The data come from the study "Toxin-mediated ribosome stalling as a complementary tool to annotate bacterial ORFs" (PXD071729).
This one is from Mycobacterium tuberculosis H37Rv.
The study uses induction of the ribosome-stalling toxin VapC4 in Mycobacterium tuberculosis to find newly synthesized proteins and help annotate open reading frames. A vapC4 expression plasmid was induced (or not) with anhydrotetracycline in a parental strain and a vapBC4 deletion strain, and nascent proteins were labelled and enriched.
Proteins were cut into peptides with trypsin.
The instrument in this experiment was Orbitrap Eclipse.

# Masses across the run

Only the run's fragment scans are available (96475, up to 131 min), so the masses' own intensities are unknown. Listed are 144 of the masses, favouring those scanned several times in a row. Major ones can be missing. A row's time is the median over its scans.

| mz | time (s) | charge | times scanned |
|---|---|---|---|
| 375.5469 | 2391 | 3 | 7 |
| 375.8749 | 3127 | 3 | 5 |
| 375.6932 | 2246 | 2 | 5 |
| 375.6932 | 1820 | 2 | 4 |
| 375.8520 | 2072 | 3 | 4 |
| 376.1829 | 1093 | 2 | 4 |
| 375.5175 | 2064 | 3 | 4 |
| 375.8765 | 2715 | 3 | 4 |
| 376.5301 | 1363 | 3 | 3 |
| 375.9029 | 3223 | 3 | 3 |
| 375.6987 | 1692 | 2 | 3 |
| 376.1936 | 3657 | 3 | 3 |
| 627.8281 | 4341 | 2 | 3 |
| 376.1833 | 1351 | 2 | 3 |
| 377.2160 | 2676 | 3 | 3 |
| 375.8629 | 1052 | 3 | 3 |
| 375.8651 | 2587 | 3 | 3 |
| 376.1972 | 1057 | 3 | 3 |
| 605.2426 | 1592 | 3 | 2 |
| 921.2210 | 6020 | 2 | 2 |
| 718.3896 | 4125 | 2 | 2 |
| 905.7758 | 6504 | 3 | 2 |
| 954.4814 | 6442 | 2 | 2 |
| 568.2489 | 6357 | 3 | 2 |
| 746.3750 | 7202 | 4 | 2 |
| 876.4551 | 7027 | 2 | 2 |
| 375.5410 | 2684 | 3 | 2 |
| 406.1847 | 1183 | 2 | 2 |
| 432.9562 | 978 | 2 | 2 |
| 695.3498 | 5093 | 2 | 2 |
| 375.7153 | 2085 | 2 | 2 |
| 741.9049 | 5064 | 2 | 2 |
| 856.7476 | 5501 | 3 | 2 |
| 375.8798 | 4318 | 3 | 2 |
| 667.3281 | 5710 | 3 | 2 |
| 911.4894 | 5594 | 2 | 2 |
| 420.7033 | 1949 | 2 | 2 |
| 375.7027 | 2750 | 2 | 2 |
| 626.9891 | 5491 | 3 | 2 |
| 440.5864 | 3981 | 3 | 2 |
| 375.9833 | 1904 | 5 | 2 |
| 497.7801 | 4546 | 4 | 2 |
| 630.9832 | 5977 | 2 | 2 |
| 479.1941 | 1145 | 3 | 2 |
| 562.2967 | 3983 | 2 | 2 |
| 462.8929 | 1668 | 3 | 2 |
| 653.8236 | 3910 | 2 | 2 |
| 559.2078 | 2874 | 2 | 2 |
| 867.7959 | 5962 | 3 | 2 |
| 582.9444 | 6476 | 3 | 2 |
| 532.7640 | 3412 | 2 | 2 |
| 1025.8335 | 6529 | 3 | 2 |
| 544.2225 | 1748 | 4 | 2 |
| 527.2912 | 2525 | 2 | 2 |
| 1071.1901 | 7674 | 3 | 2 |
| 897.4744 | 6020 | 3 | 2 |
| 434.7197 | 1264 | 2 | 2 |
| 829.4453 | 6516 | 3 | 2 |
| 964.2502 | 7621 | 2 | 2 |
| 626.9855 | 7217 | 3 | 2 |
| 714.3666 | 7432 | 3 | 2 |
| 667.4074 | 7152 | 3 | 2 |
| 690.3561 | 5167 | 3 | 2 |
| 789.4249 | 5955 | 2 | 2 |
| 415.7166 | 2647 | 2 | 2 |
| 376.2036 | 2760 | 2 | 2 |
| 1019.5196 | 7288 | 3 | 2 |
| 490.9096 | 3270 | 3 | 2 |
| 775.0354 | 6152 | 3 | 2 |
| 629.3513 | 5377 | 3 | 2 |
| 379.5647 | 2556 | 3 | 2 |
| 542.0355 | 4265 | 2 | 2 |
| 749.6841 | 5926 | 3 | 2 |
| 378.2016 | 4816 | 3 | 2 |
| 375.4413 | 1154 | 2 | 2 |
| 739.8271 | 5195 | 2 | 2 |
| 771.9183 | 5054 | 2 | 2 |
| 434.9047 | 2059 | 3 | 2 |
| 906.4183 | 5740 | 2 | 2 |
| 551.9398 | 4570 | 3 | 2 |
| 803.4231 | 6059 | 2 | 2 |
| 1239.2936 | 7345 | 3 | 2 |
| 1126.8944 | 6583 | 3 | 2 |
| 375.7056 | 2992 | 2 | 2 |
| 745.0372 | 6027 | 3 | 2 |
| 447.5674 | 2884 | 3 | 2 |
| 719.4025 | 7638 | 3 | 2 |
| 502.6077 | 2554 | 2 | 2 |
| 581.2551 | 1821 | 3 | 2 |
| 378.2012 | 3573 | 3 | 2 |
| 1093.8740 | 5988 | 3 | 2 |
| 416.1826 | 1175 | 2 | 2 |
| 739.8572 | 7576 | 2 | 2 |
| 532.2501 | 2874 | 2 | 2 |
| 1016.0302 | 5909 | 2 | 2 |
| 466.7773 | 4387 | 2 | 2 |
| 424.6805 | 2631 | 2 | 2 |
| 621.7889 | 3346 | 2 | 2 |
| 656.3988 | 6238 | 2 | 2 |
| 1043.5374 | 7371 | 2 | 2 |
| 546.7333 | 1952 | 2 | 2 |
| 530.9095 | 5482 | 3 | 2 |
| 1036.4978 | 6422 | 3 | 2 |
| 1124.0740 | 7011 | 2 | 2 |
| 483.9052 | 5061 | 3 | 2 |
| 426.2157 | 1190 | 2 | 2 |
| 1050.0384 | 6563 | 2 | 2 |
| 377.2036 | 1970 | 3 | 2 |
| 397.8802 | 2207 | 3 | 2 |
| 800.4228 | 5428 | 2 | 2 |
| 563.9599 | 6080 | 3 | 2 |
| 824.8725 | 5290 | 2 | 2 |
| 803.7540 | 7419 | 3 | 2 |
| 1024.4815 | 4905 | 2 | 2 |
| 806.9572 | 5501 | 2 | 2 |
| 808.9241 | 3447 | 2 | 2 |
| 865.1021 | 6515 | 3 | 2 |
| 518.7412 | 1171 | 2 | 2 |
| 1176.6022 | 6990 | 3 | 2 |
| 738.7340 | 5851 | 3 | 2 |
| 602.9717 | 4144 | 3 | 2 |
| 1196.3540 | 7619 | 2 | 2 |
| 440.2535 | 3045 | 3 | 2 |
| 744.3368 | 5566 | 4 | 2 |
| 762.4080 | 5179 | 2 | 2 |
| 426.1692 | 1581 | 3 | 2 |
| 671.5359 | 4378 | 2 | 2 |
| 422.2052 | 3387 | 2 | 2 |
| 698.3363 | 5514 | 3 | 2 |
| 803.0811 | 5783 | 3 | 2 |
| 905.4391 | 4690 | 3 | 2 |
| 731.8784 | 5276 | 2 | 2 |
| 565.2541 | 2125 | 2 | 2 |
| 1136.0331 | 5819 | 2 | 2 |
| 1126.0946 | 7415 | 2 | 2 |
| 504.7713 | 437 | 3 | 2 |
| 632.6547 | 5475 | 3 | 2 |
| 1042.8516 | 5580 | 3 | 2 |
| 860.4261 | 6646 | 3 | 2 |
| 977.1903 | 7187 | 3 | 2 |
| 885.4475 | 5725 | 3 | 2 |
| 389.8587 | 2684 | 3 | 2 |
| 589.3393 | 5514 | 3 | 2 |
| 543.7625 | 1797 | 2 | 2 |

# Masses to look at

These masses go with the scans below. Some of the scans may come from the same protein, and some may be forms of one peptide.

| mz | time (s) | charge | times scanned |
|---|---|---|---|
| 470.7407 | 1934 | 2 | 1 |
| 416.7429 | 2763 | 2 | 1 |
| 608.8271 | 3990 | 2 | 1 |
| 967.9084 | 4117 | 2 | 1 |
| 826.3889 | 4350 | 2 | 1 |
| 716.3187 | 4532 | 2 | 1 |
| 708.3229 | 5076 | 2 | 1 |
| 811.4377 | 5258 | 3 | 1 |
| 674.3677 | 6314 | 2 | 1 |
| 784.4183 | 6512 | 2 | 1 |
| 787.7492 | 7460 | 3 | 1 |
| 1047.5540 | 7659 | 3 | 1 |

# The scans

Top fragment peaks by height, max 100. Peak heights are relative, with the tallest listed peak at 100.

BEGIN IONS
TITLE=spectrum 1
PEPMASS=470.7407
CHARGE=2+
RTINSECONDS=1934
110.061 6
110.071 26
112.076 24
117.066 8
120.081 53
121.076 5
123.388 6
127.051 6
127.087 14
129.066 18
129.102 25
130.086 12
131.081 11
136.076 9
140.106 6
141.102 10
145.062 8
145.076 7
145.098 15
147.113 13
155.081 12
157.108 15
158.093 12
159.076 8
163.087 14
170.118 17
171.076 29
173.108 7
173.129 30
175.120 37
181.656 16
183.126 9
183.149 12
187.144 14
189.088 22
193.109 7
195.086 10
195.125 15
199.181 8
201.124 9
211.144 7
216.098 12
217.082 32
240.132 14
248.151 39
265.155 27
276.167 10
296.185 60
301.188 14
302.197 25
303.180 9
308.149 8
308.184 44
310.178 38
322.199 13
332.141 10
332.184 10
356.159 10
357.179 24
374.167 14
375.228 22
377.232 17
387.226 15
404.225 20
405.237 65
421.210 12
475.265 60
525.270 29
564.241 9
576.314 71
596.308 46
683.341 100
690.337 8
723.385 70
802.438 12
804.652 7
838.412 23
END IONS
Ions assigned: 147.113 = y1; 310.178 = y2; 525.270 = y4; 596.308 = y5; 683.341 = y6; 145.062 = b2; 129.102 = y1-H2O; 130.086 = y1-NH3; 421.210 = y3-NH3; 127.051 = b2-H2O; 117.066 = a2; 136.076 = Y immonium
Leading candidate: GSLSASQYK - 99%
Further peaks fit a co-eluting peptide: TDFTAQTR, 2+, precursor 470.23. Ions: 175.120 = y1; 217.082 = b2; 276.167 = y2; 404.225 = y3; 475.265 = y4; 576.314 = y5; 723.385 = y6; 838.412 = y7

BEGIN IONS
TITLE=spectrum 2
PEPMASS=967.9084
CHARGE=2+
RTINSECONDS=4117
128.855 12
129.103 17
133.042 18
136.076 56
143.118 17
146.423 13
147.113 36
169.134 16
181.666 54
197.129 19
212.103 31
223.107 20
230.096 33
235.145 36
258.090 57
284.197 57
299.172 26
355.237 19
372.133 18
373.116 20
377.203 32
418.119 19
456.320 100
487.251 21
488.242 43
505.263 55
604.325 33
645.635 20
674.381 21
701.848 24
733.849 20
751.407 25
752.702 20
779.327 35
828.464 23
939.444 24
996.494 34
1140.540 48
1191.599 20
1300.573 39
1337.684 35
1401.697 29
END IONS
Ions assigned: 147.113 = y1; 377.203 = y3; 505.263 = y4; 604.325 = y5; 751.407 = y6; 939.444 = y8; 996.494 = y9; 1140.540 = y11; 1300.573 = y12; 779.327 = y14(2+); 129.103 = y1-H2O; 487.251 = y4-H2O; 488.242 = y4-NH3; 235.145 = a2; 373.116 = DPC(+57.02) internal; 418.119 = PC(+57.02)C(+57.02) internal; 133.042 = C(cam) immonium; 136.076 = Y immonium
Leading candidate: VYDPC(+57.02)C(+57.02)GSGGMFVQTEK - 99%

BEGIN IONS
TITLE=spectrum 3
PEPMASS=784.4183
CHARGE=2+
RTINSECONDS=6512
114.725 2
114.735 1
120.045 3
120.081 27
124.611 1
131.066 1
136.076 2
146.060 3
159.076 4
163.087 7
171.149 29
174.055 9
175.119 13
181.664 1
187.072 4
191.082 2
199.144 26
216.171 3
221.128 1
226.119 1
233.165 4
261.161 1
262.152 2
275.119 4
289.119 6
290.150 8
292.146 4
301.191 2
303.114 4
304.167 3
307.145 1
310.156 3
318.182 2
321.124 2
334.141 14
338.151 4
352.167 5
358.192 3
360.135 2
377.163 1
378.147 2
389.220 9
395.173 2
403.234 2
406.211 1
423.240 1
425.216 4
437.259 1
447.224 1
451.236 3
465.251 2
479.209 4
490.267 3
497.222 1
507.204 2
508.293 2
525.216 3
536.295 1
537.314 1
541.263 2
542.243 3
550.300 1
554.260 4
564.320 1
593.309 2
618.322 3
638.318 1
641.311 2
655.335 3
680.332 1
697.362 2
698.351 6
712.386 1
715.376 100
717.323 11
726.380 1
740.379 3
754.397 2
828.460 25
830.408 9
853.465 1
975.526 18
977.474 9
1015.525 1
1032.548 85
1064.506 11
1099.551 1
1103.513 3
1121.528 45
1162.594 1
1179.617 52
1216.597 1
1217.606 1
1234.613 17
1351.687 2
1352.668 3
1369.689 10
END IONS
Ions assigned: -
Leading candidate: not identified
Seems to contain ions of: DAFLGSFLYEYSR, 2+, precursor 784.38. Ions: 175.119 = y1; 187.072 = b2; 262.152 = y2; 334.141 = b3; 425.216 = y3; 447.224 = b4; 554.260 = y4; 717.323 = y5; 830.408 = y6; 977.474 = y7; 1064.506 = y8; 1121.528 = y9; 1234.613 = y10

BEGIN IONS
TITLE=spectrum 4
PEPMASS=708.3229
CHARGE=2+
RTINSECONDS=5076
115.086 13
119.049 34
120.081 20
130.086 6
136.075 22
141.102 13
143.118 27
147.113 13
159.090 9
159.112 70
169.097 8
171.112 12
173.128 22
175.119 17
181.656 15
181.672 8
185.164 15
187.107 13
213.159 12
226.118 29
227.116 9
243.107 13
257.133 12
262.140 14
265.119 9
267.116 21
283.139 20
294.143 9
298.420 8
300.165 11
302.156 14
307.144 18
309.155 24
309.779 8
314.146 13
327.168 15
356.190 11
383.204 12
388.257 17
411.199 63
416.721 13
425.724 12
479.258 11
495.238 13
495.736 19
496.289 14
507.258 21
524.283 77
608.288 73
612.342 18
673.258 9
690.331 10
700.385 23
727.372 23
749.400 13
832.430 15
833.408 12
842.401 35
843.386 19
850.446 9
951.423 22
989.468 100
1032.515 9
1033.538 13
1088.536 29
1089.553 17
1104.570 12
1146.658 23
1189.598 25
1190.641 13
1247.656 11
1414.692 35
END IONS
Ions assigned: 147.113 = y1; 307.144 = y2; 608.288 = y5; 951.423 = y8; 171.112 = b2; 302.156 = b3; 130.086 = y1-NH3; 690.331 = y6-NH3; 143.118 = a2; 120.081 = F immonium; 136.075 = Y immonium
Leading candidate: GIMYEDVPGFC(+57.02)K - 99%

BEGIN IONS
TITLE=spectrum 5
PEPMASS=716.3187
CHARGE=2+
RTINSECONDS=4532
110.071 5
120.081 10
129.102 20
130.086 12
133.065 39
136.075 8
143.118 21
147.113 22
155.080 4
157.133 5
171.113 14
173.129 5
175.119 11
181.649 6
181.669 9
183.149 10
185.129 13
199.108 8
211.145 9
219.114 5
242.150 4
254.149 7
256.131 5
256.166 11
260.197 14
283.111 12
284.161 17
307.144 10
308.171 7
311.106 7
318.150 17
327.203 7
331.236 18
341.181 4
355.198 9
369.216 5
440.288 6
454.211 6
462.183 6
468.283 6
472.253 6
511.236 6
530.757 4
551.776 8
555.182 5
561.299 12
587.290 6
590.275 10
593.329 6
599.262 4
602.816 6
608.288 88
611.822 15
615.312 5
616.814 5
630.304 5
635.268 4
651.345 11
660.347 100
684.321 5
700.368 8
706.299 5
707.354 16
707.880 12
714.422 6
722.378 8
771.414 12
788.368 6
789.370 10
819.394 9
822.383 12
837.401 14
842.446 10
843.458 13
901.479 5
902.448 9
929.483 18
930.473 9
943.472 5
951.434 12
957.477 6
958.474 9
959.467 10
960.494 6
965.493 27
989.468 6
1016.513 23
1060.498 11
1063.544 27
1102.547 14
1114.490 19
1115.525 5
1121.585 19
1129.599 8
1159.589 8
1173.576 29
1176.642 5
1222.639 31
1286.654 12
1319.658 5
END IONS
Compared with scan 4, the neutral mass is about 15.99 Da heavier. The peaks in common include that scan's b2, y1, y2, y5 and y8. Shifted by that mass: that scan's b3 to 318.150.
Ions assigned: 147.113 = y1; 307.144 = y2; 454.211 = y3; 511.236 = y4; 608.288 = y5; 707.354 = y6; 822.383 = y7; 951.434 = y8; 1114.490 = y9; 171.113 = b2; 318.150 = b3; 129.102 = y1-H2O; 130.086 = y1-NH3; 254.149 = b3-CH4SO; 143.118 = a2; 684.321 = parent-CH4SO(2+); 462.183 = PGFC(+57.02) internal; 120.081 = F immonium; 136.075 = Y immonium
Leading candidate: GIM(+15.99)YEDVPGFC(+57.02)K - 99%
Further peaks fit a co-eluting peptide: LPTGVKDEFDALK, 2+, precursor 716.89. Ions: 211.145 = b2; 260.197 = y2; 331.236 = y3; 369.216 = b4; 468.283 = b5; 593.329 = y5; 722.378 = y6; 837.401 = y7; 965.493 = y8; 1102.547 = b10; 1121.585 = y10; 1173.576 = b11; 1222.639 = y11

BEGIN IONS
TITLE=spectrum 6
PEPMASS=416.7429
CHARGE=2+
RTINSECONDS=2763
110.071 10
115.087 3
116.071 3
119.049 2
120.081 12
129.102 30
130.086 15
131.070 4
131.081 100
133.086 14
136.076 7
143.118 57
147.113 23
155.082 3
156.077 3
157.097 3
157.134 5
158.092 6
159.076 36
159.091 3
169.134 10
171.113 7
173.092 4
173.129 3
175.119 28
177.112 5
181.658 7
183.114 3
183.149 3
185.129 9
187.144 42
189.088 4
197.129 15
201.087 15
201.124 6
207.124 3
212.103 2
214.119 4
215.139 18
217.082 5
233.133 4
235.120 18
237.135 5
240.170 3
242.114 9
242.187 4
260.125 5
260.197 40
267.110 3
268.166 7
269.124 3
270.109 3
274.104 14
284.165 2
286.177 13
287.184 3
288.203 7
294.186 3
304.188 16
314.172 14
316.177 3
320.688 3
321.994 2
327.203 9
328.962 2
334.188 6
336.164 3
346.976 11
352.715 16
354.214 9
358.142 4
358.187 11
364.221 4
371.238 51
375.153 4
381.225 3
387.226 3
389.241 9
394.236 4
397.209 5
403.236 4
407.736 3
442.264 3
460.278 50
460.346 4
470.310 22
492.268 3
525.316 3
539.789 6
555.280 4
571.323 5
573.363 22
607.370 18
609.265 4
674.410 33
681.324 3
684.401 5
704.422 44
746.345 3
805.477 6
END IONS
Ions assigned: 147.113 = y1; 260.197 = y2; 389.241 = y3; 460.278 = y4; 573.363 = y5; 287.184 = y5(2+); 674.410 = y6; 159.076 = b2; 260.125 = b3; 129.102 = y1-H2O; 130.086 = y1-NH3; 242.187 = y2-H2O; 442.264 = y4-H2O; 364.221 = y7-H2O(2+); 242.114 = b3-H2O; 555.280 = b6-H2O; 131.081 = a2; 407.736 = parent-H2O(2+); 268.166 = ATL-H2O internal; 286.177 = ATL internal; 314.172 = LAE internal
Leading candidate: SATLAEIK - 99%

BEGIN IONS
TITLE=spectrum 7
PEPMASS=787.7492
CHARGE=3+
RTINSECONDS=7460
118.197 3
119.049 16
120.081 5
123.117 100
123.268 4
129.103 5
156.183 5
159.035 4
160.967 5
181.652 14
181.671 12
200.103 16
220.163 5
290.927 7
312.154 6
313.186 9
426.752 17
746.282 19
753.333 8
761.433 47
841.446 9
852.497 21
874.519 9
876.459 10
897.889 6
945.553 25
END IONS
Ions assigned: 761.433 = y6; 874.519 = y7; 945.553 = y8; 200.103 = b2; 313.186 = b3; 120.081 = F immonium
Leading candidate: AQIVEADLVSC(+57.02)MVALPTQLFR - 90%

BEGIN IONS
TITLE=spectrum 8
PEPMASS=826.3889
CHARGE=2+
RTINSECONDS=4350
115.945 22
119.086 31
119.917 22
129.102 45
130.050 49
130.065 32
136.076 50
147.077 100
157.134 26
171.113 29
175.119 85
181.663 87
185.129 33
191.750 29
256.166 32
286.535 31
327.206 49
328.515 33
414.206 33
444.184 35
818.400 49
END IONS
Ions assigned: -
Leading candidate: no peptide assigned

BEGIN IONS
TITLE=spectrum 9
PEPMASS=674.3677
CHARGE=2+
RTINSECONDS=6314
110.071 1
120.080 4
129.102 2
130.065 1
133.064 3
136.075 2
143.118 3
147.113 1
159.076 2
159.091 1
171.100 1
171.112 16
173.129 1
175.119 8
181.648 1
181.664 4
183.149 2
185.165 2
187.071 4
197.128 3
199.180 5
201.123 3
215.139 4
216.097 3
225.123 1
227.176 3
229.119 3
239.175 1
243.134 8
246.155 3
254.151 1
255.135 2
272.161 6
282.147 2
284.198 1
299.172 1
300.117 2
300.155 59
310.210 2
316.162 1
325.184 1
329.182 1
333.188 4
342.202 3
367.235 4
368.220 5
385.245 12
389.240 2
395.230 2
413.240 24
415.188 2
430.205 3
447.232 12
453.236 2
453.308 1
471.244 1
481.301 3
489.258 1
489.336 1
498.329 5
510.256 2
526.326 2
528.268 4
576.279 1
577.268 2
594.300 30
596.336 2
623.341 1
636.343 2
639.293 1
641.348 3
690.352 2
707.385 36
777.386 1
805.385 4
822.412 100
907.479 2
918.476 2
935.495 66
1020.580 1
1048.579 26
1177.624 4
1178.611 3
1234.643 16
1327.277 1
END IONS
Ions assigned: 175.119 = y1; 246.155 = y2; 333.188 = y3; 447.232 = y4; 594.300 = y5; 707.385 = y6; 822.412 = y7; 935.495 = y8; 1048.579 = y9; 1177.624 = y10; 1234.643 = y11; 171.112 = b2; 300.155 = b3; 413.240 = b4; 526.326 = b5; 641.348 = b6; 316.162 = y3-NH3; 430.205 = y4-NH3; 577.268 = y5-NH3; 690.352 = y6-NH3; 805.385 = y7-NH3; 918.476 = y8-NH3; 282.147 = b3-H2O; 395.230 = b4-H2O; 623.341 = b6-H2O; 143.118 = a2; 272.161 = a3; 385.245 = a4; 498.329 = a5; 159.076 = SA internal; 187.071 = GE internal; 199.180 = LI-CO internal; 201.123 = ID-CO internal; 215.139 = EL-CO internal; 225.123 = EL-H2O internal; 227.176 = LI internal; 229.119 = ID internal; 243.134 = EL internal; 342.202 = LID internal; 471.244 = ELID internal; 120.080 = F immonium
Leading candidate: LGELIDLFNSAR - 99%

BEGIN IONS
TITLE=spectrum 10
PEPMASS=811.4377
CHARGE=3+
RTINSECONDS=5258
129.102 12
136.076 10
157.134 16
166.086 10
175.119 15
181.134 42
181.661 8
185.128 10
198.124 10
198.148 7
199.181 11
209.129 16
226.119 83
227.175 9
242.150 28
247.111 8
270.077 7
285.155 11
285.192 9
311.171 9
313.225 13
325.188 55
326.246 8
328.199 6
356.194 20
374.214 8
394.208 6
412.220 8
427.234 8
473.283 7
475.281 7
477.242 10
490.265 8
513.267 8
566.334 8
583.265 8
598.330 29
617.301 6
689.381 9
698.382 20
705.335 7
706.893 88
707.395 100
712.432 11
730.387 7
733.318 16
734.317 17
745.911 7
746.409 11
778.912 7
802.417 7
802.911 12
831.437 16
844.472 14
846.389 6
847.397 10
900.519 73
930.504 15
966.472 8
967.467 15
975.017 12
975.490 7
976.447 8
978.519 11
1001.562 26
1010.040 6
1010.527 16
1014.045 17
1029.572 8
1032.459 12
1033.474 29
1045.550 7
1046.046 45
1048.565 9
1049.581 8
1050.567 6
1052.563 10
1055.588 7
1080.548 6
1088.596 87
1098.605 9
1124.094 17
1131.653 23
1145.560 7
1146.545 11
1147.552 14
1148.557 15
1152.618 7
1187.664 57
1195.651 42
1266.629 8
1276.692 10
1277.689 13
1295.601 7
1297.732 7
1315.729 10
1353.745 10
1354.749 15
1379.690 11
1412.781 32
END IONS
Ions assigned: 175.119 = y1; 374.214 = y3; 617.301 = y5; 730.387 = y6; 831.437 = y7; 930.504 = y8; 1029.572 = y9; 1353.745 = y13; 745.911 = y14(2+); 1010.040 = y19(2+); 1045.550 = y20(2+); 185.128 = b2; 242.150 = b3; 566.334 = b7-CH4SO; 157.134 = a2; 746.409 = y14(2+) iso1; 1046.046 = y20(2+) iso1; 1354.749 = y13 iso1
Leading candidate: LAGVAAM(+15.99)NPVHGPGLVVTLQDAQR at M+2 - 65%; or LAGVAAM(+15.99)N(+0.98)PVHGPGLVVTLQDAQR at M+1 - 25%
Either deamidation, or the instrument picked a heavier isotope.

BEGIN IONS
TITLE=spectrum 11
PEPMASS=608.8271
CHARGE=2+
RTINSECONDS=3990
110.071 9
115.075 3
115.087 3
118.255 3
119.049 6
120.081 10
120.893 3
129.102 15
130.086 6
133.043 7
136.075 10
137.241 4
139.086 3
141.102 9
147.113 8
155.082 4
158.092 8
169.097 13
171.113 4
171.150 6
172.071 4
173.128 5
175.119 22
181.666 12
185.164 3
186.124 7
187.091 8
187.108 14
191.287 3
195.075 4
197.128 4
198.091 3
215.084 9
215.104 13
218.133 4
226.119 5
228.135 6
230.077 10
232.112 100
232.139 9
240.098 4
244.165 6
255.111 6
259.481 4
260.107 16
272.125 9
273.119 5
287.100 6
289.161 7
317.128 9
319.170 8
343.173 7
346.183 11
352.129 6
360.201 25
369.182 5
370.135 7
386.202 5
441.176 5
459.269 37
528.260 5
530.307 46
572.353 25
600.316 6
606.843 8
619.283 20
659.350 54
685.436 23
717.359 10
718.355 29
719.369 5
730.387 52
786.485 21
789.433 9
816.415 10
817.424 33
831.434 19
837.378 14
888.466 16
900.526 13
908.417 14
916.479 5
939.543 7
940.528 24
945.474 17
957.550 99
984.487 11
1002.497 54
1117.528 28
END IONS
Ions assigned: 175.119 = y1; 232.139 = y2; 346.183 = y3; 459.269 = y4; 572.353 = y5; 685.436 = y6; 786.485 = y7; 900.526 = y8; 957.550 = y9; 260.107 = b2; 317.128 = b3; 158.092 = y1-NH3; 939.543 = y9-H2O; 940.528 = y9-NH3; 133.043 = a1; 232.112 = a2; 600.316 = parent-NH3(2+); 255.111 = GNT-H2O internal; 273.119 = GNT internal; 386.202 = GNTL internal
Leading candidate: C(+57.02)VGNTLLLNGR - 99%
Further peaks fit a co-eluting peptide: AREFDVVVAGGQESMTK, 3+, precursor 608.64. Ions: 147.113 = y1; 619.283 = b5; 718.355 = b6; 817.424 = b7; 837.378 = y8; 908.417 = y9

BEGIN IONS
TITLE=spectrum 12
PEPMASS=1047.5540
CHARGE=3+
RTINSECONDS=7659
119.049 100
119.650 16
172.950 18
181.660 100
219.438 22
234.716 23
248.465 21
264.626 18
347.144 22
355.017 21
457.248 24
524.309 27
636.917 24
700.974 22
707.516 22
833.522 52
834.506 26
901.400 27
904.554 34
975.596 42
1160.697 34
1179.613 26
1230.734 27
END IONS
Ions assigned: 524.309 = y4; 833.522 = y7; 904.554 = y8; 975.596 = y9; 1230.734 = y12
Leading candidate: TYSPPYTIAAIGDAAAM(+15.99)QAALAAAPLVTLYK at M+1 - 60%

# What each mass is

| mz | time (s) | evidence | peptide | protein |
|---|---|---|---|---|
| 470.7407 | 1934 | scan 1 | GSLSASQYK | hsdM |
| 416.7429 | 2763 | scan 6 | SATLAEIK | hsdM |
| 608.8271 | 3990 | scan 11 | C(+57.02)VGNTLLLNGR | Probable conserved membrane protein (L0T243) |
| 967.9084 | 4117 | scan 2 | VYDPC(+57.02)C(+57.02)GSGGMFVQTEK | hsdM |
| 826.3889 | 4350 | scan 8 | no label | - |
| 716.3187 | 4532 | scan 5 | GIM(+15.99)YEDVPGFC(+57.02)K | hsdM |
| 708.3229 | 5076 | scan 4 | GIMYEDVPGFC(+57.02)K | hsdM |
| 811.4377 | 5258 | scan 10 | LAGVAAM(+15.99)NPVHGPGLVVTLQDAQR at M+2 (uncertain) | Probable conserved membrane protein (L0T243) |
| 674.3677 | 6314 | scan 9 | LGELIDLFNSAR | hsdM |
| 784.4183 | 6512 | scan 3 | no label | - |
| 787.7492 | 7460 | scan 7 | AQIVEADLVSC(+57.02)MVALPTQLFR | hsdM |
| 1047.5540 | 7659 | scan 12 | TYSPPYTIAAIGDAAAM(+15.99)QAALAAAPLVTLYK at M+1 (uncertain) | Probable conserved membrane protein (L0T243), if the peptide is right |

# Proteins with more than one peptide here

- Scans 1, 2, 4, 5, 6, 7 and 9: 6 peptides of site-specific DNA-methyltransferase (adenine-specific) (hsdM, O33298). These scans cover residues 31-39, 157-168, 224-240, 371-391 and 464-483 of its 540 residues.
- Scans 10 and 11: 2 peptides of Probable conserved membrane protein (Rv0012, L0T243). These scans cover residues 106-129 and 181-191 of its 262 residues. Scan 12 may belong here too.